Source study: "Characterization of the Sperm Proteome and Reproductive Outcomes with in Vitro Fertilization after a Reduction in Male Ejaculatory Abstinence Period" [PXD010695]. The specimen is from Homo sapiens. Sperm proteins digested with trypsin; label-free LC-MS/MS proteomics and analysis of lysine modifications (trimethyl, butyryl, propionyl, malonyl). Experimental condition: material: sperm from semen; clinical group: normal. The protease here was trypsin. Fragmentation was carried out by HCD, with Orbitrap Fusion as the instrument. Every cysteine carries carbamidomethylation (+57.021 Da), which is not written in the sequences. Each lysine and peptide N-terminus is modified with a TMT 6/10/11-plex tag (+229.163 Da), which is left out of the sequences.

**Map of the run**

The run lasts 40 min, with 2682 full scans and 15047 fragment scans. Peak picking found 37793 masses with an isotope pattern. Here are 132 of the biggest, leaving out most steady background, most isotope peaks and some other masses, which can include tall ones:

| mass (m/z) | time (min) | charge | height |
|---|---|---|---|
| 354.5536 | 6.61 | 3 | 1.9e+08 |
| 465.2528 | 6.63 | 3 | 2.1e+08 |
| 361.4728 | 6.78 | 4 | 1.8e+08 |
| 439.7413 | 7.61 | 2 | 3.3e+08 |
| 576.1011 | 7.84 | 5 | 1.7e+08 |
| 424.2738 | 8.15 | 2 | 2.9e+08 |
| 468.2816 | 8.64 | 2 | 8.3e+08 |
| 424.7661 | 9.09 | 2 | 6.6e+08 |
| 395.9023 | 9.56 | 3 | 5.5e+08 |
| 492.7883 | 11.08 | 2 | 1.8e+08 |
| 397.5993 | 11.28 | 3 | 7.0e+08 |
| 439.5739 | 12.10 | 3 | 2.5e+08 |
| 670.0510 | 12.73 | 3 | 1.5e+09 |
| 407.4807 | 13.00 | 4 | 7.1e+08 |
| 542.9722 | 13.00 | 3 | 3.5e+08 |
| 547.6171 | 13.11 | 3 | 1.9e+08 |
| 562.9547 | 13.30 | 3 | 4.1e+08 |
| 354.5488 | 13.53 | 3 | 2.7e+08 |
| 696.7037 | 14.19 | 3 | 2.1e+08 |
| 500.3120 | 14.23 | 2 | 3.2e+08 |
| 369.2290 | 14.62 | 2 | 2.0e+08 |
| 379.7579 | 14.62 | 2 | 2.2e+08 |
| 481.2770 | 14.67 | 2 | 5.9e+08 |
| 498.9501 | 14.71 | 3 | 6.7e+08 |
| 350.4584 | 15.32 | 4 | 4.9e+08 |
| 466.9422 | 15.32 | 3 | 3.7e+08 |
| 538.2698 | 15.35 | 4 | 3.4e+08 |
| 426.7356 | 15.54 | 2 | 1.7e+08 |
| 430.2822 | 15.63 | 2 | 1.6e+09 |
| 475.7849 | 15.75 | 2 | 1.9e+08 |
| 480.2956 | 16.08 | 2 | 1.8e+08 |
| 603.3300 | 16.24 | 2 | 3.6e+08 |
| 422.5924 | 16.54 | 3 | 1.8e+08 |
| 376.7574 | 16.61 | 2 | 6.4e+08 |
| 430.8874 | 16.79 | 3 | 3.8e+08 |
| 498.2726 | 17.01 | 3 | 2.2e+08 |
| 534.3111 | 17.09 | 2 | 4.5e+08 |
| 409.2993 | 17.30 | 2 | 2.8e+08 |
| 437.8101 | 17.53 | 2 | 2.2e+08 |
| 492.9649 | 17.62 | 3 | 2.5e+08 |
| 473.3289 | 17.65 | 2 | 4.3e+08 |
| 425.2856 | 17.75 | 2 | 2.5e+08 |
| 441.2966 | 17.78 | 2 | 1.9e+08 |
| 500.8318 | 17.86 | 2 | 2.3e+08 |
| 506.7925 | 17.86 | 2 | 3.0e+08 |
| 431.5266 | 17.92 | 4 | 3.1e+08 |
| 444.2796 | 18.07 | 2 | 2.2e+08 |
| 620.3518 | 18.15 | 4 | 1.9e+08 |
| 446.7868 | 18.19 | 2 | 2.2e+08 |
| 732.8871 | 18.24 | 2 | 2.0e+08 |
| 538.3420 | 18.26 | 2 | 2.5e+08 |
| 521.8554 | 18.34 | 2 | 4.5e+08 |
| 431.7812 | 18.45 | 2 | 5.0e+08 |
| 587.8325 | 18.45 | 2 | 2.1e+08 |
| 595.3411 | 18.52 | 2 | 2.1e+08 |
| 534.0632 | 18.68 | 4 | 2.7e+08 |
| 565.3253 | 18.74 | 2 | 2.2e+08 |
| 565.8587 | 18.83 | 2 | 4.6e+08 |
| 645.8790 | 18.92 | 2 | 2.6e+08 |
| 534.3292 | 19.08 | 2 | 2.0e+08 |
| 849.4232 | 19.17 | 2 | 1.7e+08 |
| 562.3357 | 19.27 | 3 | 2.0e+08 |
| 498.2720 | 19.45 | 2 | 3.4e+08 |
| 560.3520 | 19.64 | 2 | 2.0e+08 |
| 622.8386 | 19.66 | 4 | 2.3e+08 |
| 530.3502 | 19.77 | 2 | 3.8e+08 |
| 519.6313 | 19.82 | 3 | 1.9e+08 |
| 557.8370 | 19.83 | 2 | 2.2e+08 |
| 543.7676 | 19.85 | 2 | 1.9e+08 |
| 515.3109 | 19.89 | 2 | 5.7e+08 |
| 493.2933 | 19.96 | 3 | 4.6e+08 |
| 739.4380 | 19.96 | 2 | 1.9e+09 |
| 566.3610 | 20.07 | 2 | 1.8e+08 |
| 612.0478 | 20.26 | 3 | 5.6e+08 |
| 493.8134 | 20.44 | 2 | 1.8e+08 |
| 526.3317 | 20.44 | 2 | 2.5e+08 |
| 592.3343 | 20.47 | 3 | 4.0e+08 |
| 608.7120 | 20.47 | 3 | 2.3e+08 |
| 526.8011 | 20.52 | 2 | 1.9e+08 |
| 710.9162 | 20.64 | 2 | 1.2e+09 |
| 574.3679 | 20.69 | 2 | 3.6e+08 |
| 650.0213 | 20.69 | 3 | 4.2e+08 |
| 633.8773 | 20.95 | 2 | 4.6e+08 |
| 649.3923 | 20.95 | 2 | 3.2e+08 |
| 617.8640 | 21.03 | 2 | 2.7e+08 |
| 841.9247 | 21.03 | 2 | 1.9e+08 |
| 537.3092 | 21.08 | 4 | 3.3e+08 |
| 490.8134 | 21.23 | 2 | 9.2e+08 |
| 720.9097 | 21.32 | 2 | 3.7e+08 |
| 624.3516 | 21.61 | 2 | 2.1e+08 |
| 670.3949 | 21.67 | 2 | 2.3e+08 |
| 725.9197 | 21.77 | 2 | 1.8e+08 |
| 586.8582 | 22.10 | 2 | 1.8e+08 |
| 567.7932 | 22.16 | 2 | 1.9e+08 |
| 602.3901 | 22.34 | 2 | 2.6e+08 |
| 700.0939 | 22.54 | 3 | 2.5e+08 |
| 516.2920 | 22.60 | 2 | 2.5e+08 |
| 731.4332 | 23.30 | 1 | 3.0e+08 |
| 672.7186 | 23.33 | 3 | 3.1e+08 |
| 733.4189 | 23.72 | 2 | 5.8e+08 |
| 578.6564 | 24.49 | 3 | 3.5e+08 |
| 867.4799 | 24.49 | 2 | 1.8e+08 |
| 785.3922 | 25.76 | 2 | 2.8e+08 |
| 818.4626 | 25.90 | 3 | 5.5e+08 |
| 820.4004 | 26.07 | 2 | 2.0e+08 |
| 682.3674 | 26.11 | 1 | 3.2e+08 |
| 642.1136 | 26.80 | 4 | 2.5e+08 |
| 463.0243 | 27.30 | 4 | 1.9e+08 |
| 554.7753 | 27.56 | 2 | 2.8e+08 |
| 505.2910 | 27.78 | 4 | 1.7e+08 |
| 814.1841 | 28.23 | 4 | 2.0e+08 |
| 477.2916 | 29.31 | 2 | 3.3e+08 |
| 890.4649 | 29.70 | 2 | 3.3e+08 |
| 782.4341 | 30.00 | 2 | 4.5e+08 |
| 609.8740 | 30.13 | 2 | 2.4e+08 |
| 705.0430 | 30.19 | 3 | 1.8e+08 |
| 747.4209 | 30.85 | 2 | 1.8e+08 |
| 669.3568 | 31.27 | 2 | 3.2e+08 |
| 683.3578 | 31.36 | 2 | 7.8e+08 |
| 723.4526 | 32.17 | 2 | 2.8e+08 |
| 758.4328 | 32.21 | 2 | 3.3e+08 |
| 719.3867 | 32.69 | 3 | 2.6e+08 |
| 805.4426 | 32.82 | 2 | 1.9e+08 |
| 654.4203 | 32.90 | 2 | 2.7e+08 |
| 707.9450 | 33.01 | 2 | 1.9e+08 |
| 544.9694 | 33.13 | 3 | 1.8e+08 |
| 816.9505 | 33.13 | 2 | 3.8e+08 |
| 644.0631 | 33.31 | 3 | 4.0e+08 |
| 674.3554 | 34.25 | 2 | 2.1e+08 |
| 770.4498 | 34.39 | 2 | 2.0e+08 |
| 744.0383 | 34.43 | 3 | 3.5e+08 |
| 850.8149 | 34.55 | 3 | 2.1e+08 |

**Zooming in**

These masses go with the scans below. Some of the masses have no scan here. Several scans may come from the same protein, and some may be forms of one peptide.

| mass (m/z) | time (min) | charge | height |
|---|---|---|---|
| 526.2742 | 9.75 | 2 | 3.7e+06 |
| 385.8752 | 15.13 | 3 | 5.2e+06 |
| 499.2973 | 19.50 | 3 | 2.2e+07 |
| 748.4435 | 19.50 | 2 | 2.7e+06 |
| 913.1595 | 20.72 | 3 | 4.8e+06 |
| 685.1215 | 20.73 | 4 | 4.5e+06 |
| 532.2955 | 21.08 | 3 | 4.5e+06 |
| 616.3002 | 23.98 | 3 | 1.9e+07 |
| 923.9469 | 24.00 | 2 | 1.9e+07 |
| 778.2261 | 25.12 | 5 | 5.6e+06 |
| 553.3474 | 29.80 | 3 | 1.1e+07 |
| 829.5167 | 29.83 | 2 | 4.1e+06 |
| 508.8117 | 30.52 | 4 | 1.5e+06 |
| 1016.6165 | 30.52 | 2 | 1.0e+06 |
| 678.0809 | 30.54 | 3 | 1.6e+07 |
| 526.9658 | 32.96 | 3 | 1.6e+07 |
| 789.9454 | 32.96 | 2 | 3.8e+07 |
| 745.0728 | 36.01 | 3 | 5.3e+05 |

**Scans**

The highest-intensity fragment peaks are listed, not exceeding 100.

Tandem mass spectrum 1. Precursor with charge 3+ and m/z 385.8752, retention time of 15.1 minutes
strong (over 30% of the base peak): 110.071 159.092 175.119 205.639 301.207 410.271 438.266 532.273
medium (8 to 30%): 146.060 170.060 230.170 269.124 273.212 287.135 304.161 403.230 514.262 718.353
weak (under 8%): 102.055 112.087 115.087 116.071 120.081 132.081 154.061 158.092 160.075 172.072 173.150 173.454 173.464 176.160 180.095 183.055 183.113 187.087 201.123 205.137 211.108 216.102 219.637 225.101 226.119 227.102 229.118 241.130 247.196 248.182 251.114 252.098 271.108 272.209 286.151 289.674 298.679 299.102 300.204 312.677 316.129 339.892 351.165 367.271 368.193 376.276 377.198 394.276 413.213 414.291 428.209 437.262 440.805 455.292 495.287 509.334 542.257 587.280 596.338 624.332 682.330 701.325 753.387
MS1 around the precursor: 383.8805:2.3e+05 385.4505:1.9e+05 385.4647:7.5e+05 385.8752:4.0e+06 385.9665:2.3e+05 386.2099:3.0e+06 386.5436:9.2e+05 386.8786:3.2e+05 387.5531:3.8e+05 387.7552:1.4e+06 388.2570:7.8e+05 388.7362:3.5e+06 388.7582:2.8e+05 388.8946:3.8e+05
Top candidate: AHWEVER (0.99)
Protein: Striatin-3 (STRN3, Q13033)
What each peak is: 175.119 y1+, 304.161 y2+, 403.230 y3+, 532.273 y4+, 718.353 y5+, 428.209 y6++, 301.207 b1+, 438.266 b2+, 219.637 b2++, 312.677 b3++, 753.387 b4+, 377.198 b4++, 158.092 y1-NH3+, 286.151 y2-H2O+, 287.135 y2-NH3+, 514.262 y4-H2O+, 701.325 y5-NH3+, 351.165 y5-NH3++, 368.193 b4-H2O++, 273.212 a1+, 410.271 a2+, 201.123 int(EV-CO), 211.108 int(EV-H2O), 229.118 int(EV), 316.129 int(WE), 102.055 imm E, 110.071 imm H, 112.087 imm R-NH3, 159.092 imm W, 230.170 intact tag

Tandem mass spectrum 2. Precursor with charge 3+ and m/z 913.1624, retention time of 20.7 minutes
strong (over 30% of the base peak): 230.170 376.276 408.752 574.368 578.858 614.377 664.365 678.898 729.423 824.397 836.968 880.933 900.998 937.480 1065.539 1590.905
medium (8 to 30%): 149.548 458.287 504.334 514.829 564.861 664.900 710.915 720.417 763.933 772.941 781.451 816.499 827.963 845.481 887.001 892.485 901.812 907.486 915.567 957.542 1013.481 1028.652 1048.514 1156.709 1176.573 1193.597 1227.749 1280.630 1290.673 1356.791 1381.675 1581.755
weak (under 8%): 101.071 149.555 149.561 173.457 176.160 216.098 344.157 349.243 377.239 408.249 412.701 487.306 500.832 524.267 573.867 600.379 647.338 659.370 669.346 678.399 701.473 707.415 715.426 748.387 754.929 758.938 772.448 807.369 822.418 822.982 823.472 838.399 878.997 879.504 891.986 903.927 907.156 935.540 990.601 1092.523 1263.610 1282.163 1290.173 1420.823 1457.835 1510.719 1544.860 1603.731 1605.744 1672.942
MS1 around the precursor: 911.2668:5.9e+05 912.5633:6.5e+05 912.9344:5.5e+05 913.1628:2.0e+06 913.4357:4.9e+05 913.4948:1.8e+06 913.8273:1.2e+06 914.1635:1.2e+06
Top candidate: NKDVLQAETSQQLCCQK (0.99)
Protein: Sorting nexin-6 (SNX6, Q9UNH7)
What each peak is: 376.276 y1+, 504.334 y2+, 664.365 y3+, 824.397 y4+, 412.701 y4++, 937.480 y5+, 1065.539 y6+, 1193.597 y7+, 1280.630 y8+, 1381.675 y9+, 1510.719 y10+, 1581.755 y11+, 701.473 b2+, 816.499 b3+, 408.752 b3++, 915.567 b4+, 458.287 b4++, 1028.652 b5+, 514.829 b5++, 1156.709 b6+, 578.858 b6++, 1227.749 b7+, 614.377 b7++, 1356.791 b8+, 678.898 b8++, 1457.835 b9+, 729.423 b9++, 1544.860 b10+, 772.941 b10++, 1672.942 b11+, 836.968 b11++, 900.998 b12++, 957.542 b13++, 487.306 y2-NH3+, 647.338 y3-NH3+, 807.369 y4-NH3+, 1048.514 y6-NH3+, 1176.573 y7-NH3+, 1263.610 y8-NH3+, 720.417 b9-H2O++, 763.933 b10-H2O++, 827.963 b11-H2O++, 891.986 b12-H2O++, 892.485 b12-NH3++, 907.156 parent-H2O+++, 907.486 parent-NH3+++, 216.098 int(SQ), 344.157 int(SQQ), 101.071 imm Q, 230.170 intact tag

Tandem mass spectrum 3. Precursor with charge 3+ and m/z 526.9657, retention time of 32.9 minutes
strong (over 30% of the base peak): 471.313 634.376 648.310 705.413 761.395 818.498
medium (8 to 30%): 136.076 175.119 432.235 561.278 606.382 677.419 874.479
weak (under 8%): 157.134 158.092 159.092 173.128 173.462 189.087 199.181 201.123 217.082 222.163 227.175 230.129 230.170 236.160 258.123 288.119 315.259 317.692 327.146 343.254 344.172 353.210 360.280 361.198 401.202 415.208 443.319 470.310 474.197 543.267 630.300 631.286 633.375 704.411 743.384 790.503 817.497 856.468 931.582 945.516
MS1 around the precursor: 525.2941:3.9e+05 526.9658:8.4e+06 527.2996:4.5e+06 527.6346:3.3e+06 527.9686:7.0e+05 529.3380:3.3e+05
Top candidate: LQYAIISEAWR (0.99)
Protein: Lambda-crystallin homolog (CRYL1, Q9Y2S2)
What each peak is: 175.119 y1+, 361.198 y2+, 432.235 y3+, 561.278 y4+, 648.310 y5+, 761.395 y6+, 874.479 y7+, 945.516 y8+, 343.254 b1+, 471.313 b2+, 634.376 b3+, 705.413 b4+, 818.498 b5+, 931.582 b6+, 158.092 y1-NH3+, 344.172 y2-NH3+, 415.208 y3-NH3+, 543.267 y4-H2O+, 630.300 y5-H2O+, 631.286 y5-NH3+, 743.384 y6-H2O+, 856.468 y7-H2O+, 315.259 a1+, 443.319 a2+, 606.382 a3+, 677.419 a4+, 790.503 a5+, 173.128 int(IS-CO), 189.087 int(SE-CO), 199.181 int(II-CO), 201.123 int(IS), 217.082 int(SE), 227.175 int(II), 230.129 int(AW-CO), 258.123 int(AW), 288.119 int(SEA), 401.202 int(ISEA), 474.197 int(SEAW), 136.076 imm Y, 159.092 imm W, 230.170 intact tag

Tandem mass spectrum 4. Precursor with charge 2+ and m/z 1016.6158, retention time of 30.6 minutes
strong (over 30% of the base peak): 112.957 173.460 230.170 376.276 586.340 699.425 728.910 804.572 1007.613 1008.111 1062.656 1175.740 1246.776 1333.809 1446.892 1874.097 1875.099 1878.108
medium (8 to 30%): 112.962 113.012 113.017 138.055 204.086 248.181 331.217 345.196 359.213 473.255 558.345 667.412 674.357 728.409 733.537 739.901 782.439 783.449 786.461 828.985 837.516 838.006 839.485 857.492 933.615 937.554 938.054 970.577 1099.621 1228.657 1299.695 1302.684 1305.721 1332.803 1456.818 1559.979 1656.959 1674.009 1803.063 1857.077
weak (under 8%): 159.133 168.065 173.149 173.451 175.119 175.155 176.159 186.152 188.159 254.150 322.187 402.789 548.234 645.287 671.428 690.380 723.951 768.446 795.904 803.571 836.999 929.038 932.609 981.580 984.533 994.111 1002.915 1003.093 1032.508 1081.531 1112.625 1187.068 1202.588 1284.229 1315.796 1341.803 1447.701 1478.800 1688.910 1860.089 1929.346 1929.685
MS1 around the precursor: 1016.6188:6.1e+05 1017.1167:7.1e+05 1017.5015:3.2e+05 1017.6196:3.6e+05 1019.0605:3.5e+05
Top candidate: ENLISALEEAKK (0.99)
Protein: Trifunctional purine biosynthetic protein adenosine-3 (GART, P22102)
What each peak is: 376.276 y1+, 733.537 y2+, 804.572 y3+, 933.615 y4+, 1062.656 y5+, 1175.740 y6+, 1246.776 y7+, 1333.809 y8+, 667.412 y8++, 1446.892 y9+, 723.951 y9++, 1559.979 y10+, 1674.009 y11+, 837.516 y11++, 359.213 b1+, 473.255 b2+, 586.340 b3+, 699.425 b4+, 786.461 b5+, 857.492 b6+, 970.577 b7+, 1099.621 b8+, 1228.657 b9+, 1299.695 b10+, 1656.959 b11+, 828.985 b11++, 1315.796 y8-H2O+, 768.446 b5-H2O+, 839.485 b6-H2O+, 331.217 a1+, 558.345 a3+, 671.428 a4+, 1007.613 parent-H2O++, 1008.111 parent-NH3++, 230.170 intact tag

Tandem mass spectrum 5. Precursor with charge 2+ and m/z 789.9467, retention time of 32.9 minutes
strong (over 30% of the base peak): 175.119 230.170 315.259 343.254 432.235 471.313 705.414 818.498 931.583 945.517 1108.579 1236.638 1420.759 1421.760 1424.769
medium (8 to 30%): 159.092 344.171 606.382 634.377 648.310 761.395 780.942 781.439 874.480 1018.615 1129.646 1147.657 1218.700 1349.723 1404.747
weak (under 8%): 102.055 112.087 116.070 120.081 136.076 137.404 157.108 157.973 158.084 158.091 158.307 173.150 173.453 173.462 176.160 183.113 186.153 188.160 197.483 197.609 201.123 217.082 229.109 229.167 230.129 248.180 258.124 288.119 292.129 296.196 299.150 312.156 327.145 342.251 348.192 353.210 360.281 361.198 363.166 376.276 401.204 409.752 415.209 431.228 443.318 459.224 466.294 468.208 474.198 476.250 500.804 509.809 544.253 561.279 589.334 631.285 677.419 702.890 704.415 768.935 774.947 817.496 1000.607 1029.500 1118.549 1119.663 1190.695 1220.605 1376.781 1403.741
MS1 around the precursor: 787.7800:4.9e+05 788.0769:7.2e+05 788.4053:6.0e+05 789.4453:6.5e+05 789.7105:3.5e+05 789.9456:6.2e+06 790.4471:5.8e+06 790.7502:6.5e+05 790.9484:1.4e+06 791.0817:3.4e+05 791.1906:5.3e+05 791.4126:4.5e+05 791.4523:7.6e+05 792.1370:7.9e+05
The same neutral mass as scan 3, at another charge and at about the same time. Shared peaks include that scan's y1+, y2+, y3+, y4+, y5+, y6+, y7+ and y8+.
Top candidate: LQYAIISEAWR (0.99)
Protein: Lambda-crystallin homolog (CRYL1, Q9Y2S2)
What each peak is: 175.119 y1+, 361.198 y2+, 432.235 y3+, 561.279 y4+, 648.310 y5+, 761.395 y6+, 874.480 y7+, 945.517 y8+, 1108.579 y9+, 1236.638 y10+, 343.254 b1+, 471.313 b2+, 634.377 b3+, 705.414 b4+, 818.498 b5+, 931.583 b6+, 1018.615 b7+, 1147.657 b8+, 1218.700 b9+, 157.108 y1-H2O+, 158.091 y1-NH3+, 344.171 y2-NH3+, 415.209 y3-NH3+, 544.253 y4-NH3+, 631.285 y5-NH3+, 1000.607 b7-H2O+, 1129.646 b8-H2O+, 315.259 a1+, 443.318 a2+, 606.382 a3+, 677.419 a4+, 1119.663 a8+, 1190.695 a9+, 780.942 parent-H2O++, 781.439 parent-NH3++, 183.113 int(IS-H2O), 201.123 int(IS), 217.082 int(SE), 230.129 int(AW-CO), 258.124 int(AW), 288.119 int(SEA), 292.129 int(QY), 348.192 int(YAI), 363.166 int(QYA), 401.204 int(ISEA), 474.198 int(SEAW), 476.250 int(QYAI), 102.055 imm E, 112.087 imm R-NH3, 136.076 imm Y, 159.092 imm W, 230.170 intact tag

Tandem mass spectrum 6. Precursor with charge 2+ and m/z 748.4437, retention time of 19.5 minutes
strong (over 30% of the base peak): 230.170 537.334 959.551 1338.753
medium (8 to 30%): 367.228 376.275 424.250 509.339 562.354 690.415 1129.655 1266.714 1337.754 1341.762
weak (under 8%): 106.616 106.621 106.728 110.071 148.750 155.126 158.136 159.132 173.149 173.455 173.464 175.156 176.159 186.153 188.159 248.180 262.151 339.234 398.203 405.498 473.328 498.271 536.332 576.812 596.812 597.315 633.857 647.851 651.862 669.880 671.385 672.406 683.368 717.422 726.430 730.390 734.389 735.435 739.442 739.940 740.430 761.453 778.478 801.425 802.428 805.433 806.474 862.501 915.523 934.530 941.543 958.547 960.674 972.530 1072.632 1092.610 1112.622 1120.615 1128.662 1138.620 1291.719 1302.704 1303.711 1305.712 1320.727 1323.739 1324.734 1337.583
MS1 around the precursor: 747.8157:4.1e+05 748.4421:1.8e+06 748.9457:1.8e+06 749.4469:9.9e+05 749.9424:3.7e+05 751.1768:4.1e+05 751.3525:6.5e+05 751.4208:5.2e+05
Top candidate: HGIPTAQWK (0.99)
Protein: Trifunctional purine biosynthetic protein adenosine-3 (GART, P22102)
What each peak is: 376.275 y1+, 562.354 y2+, 690.415 y3+, 761.453 y4+, 862.501 y5+, 959.551 y6+, 1072.632 y7+, 1129.655 y8+, 367.228 b1+, 424.250 b2+, 537.334 b3+, 735.435 b5+, 806.474 b6+, 934.530 b7+, 1120.615 b8+, 672.406 y3-H2O+, 941.543 y6-H2O+, 1112.622 y8-NH3+, 717.422 b5-H2O+, 339.234 a1+, 509.339 a3+, 778.478 a6+, 1092.610 a8+, 739.442 parent-H2O++, 398.203 int(PTAQ), 110.071 imm H, 230.170 intact tag, 739.940 parent-H2O++ 13C

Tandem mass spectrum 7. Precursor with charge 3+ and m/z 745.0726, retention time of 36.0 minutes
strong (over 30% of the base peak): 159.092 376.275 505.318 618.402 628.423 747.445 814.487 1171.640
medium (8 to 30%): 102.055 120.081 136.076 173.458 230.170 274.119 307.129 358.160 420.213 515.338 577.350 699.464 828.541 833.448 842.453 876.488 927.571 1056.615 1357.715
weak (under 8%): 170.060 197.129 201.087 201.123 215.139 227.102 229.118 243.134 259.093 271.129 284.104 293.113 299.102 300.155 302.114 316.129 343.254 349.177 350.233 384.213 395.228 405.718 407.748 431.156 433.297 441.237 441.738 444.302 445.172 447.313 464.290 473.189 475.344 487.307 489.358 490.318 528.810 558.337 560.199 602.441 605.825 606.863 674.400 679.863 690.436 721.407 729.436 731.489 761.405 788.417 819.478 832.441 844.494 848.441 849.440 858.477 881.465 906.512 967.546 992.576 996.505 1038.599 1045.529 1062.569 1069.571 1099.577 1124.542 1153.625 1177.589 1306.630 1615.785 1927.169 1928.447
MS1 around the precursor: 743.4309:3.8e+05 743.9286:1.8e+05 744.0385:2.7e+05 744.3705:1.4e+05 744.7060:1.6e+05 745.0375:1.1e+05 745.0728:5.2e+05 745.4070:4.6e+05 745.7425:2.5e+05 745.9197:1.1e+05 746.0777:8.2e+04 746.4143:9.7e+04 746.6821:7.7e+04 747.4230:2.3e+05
Top candidate: LTALADLEDWEELEK (0.99)
Protein: Vacuolar protein sorting-associated protein 16 homolog (VPS16, Q9H269)
What each peak is: 376.275 y1+, 505.318 y2+, 618.402 y3+, 747.445 y4+, 876.488 y5+, 1062.569 y6+, 1177.589 y7+, 1306.630 y8+, 343.254 b1+, 444.302 b2+, 515.338 b3+, 628.423 b4+, 699.464 b5+, 814.487 b6+, 927.571 b7+, 1056.615 b8+, 1171.640 b9+, 1357.715 b10+, 487.307 y2-H2O+, 729.436 y4-H2O+, 858.477 y5-H2O+, 1038.599 b8-H2O+, 1153.625 b9-H2O+, 201.123 int(DL-CO), 215.139 int(LE-CO), 229.118 int(DL), 243.134 int(LE), 259.093 int(EE), 274.119 int(DW-CO), 300.155 int(LAD), 302.114 int(DW), 316.129 int(WE), 358.160 int(DLE), 431.156 int(EDW), 445.172 int(WEE), 473.189 int(DLED), 560.199 int(EDWE), 102.055 imm E, 159.092 imm W, 230.170 intact tag

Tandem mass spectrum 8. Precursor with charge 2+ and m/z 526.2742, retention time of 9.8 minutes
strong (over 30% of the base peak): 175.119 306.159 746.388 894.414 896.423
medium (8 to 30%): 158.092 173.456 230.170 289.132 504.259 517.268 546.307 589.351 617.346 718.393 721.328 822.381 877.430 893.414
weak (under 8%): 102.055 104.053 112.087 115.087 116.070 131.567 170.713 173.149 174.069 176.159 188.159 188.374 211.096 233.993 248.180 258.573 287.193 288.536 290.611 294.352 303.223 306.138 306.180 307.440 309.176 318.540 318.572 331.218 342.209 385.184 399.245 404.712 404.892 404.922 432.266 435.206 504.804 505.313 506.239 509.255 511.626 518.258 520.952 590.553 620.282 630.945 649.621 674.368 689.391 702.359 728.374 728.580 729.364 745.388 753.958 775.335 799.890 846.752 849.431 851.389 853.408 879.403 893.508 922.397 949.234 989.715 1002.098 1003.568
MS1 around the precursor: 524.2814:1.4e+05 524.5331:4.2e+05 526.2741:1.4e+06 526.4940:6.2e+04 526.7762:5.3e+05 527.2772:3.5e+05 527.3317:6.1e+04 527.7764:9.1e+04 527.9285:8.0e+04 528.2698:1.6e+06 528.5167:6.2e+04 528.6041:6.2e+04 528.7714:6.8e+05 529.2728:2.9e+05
Top candidate: TTNAEMR (0.99)
Protein: Cilia- and flagella-associated protein 119 (CFAP119, A1A4V9)
What each peak is: 175.119 y1+, 306.159 y2+, 435.206 y3+, 506.239 y4+, 620.282 y5+, 721.328 y6+, 331.218 b1+, 432.266 b2+, 546.307 b3+, 617.346 b4+, 746.388 b5+, 877.430 b6+, 158.092 y1-NH3+, 289.132 y2-NH3+, 728.374 b5-H2O+, 729.364 b5-NH3+, 303.223 a1+, 589.351 a4+, 718.393 a5+, 849.431 a6+, 517.268 parent-H2O++, 102.055 imm E, 104.053 imm M, 112.087 imm R-NH3, 230.170 intact tag

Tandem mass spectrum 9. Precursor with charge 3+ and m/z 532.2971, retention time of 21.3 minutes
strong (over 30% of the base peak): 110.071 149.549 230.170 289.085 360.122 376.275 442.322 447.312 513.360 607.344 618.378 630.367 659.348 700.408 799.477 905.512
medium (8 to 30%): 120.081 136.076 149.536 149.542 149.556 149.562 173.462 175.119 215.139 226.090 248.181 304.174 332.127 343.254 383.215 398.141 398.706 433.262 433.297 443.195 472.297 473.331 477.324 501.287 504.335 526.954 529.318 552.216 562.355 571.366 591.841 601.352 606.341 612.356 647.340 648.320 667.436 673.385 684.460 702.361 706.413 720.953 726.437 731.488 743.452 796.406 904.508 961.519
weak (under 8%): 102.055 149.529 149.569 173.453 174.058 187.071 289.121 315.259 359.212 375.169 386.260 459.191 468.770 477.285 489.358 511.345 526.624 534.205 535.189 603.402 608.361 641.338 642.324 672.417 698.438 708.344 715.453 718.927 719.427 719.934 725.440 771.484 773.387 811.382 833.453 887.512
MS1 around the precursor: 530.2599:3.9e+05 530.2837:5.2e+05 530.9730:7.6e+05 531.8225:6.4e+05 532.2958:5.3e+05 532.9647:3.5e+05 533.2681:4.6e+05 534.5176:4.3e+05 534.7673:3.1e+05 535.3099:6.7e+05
Top candidate: LEVEVHQLQDR (0.99)
Protein: GRIP and coiled-coil domain-containing protein 1 (GCC1, Q96CN9)
What each peak is: 175.119 y1+, 659.348 y5+, 796.406 y6+, 398.706 y6++, 343.254 b1+, 472.297 b2+, 571.366 b3+, 700.408 b4+, 799.477 b5+, 468.770 b6++, 641.338 y5-H2O+, 642.324 y5-NH3+, 315.259 a1+, 672.417 a4+, 771.484 a5+, 526.624 parent-NH3+++, 102.055 imm E, 110.071 imm H, 230.170 intact tag, 526.954 parent-NH3+++ 13C

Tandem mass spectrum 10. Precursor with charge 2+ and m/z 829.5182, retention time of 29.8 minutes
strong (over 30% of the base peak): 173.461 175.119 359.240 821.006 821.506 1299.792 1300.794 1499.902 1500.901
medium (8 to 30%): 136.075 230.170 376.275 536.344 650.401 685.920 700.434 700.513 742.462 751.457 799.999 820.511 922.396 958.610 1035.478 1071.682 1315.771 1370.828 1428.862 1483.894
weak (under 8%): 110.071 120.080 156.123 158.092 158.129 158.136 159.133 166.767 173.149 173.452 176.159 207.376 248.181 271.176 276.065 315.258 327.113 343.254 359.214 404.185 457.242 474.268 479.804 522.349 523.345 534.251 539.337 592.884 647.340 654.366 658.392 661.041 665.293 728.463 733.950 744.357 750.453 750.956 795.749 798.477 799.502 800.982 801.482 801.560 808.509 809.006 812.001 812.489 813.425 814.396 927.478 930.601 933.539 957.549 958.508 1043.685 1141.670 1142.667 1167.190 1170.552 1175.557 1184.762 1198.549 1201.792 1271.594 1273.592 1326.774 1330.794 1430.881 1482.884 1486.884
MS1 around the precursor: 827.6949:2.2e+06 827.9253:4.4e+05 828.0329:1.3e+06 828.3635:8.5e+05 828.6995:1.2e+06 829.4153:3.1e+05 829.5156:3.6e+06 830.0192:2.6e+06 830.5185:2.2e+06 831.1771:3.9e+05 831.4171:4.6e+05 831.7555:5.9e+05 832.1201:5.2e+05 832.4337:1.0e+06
Top candidate: LKEELIDAIR (0.99)
Protein: Protein enabled homolog (ENAH, Q8N8S7)
What each peak is: 175.119 y1+, 359.240 y3+, 474.268 y4+, 700.434 y6+, 1315.771 y9+, 658.392 y9++, 343.254 b1+, 700.513 b2+, 1071.682 b5+, 536.344 b5++, 1184.762 b6+, 592.884 b6++, 1299.792 b7+, 650.401 b7++, 1370.828 b8+, 685.920 b8++, 742.462 b9++, 158.092 y1-NH3+, 271.176 y2-NH3+, 457.242 y4-NH3+, 733.950 b9-NH3++, 315.258 a1+, 801.560 a3+, 1043.685 a5+, 820.511 parent-H2O++, 821.006 parent-NH3++, 230.170 intact tag, 821.506 parent-NH3++ 13C, 1300.794 b7+ 13C

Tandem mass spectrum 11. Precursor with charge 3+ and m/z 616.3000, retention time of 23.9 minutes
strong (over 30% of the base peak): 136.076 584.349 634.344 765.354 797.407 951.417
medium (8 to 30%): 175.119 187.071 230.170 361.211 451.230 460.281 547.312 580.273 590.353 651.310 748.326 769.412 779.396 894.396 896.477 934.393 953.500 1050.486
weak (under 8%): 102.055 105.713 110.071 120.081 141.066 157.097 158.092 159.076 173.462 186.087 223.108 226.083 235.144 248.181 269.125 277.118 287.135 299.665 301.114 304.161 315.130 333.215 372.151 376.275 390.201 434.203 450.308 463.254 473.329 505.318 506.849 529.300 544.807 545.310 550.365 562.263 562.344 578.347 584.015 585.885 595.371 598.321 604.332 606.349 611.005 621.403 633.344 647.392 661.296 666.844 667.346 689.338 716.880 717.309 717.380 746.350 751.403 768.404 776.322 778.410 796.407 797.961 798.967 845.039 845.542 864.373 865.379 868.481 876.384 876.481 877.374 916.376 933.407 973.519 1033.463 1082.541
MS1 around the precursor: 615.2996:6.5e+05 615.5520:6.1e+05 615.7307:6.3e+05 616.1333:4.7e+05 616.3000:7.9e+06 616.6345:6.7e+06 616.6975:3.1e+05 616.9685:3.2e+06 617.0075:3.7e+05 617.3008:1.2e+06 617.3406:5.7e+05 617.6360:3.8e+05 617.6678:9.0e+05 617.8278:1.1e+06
Top candidate: MVSSYVGENAEFER (0.99)
Protein: Succinyl-CoA:3-ketoacid coenzyme A transferase 1, mitochondrial (OXCT1, P55809)
What each peak is: 175.119 y1+, 304.161 y2+, 451.230 y3+, 580.273 y4+, 651.310 y5+, 765.354 y6+, 894.396 y7+, 951.417 y8+, 1050.486 y9+, 361.211 b1+, 460.281 b2+, 547.312 b3+, 634.344 b4+, 797.407 b5+, 896.477 b6+, 953.500 b7+, 1082.541 b8+, 158.092 y1-NH3+, 287.135 y2-NH3+, 434.203 y3-NH3+, 562.263 y4-H2O+, 748.326 y6-NH3+, 876.384 y7-H2O+, 877.374 y7-NH3+, 933.407 y8-H2O+, 934.393 y8-NH3+, 1033.463 y9-NH3+, 529.300 b3-H2O+, 779.396 b5-H2O+, 333.215 a1+, 606.349 a4+, 769.412 a5+, 868.481 a6+, 157.097 int(VG), 159.076 int(GE-CO), 186.087 int(NA), 187.071 int(GE), 277.118 int(EF), 301.114 int(GEN), 315.130 int(ENA), 372.151 int(GENA), 102.055 imm E, 120.081 imm F, 136.076 imm Y, 230.170 intact tag

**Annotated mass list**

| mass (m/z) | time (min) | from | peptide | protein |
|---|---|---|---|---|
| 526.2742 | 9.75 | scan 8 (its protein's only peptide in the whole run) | TTNAEMR | CFAP119 (rests on one peptide) |
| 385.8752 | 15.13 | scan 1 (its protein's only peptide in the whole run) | AHWEVER | STRN3 (rests on one peptide) |
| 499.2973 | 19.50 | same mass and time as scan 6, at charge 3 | HGIPTAQWK | GART |
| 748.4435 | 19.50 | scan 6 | HGIPTAQWK | GART |
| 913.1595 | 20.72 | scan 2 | NKDVLQAETSQQLCCQK | SNX6 |
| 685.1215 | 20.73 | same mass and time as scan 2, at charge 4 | NKDVLQAETSQQLCCQK | SNX6 |
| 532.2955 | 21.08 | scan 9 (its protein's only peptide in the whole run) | LEVEVHQLQDR | GCC1 (rests on one peptide) |
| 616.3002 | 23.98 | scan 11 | MVSSYVGENAEFER | OXCT1 |
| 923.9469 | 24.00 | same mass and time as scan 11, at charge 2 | MVSSYVGENAEFER | OXCT1 |
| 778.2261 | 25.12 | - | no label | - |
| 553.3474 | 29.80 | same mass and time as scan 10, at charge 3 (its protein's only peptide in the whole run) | LKEELIDAIR | ENAH (rests on one peptide) |
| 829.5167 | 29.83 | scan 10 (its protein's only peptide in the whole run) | LKEELIDAIR | ENAH (rests on one peptide) |
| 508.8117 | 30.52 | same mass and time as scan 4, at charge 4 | ENLISALEEAKK | GART |
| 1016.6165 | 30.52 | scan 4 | ENLISALEEAKK | GART |
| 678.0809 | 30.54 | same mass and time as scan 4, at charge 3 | ENLISALEEAKK | GART |
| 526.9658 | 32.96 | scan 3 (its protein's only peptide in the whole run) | LQYAIISEAWR | CRYL1 (rests on one peptide) |
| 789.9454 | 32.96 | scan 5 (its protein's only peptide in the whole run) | LQYAIISEAWR | CRYL1 (rests on one peptide) |
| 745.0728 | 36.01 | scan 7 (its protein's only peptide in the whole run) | LTALADLEDWEELEK | VPS16 (rests on one peptide) |

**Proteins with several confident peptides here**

- Scans 4 and 6: 2 peptides of Trifunctional purine biosynthetic protein adenosine-3 (GART, P22102). These scans cover residues 117-125 and 394-405 of its 1010 residues.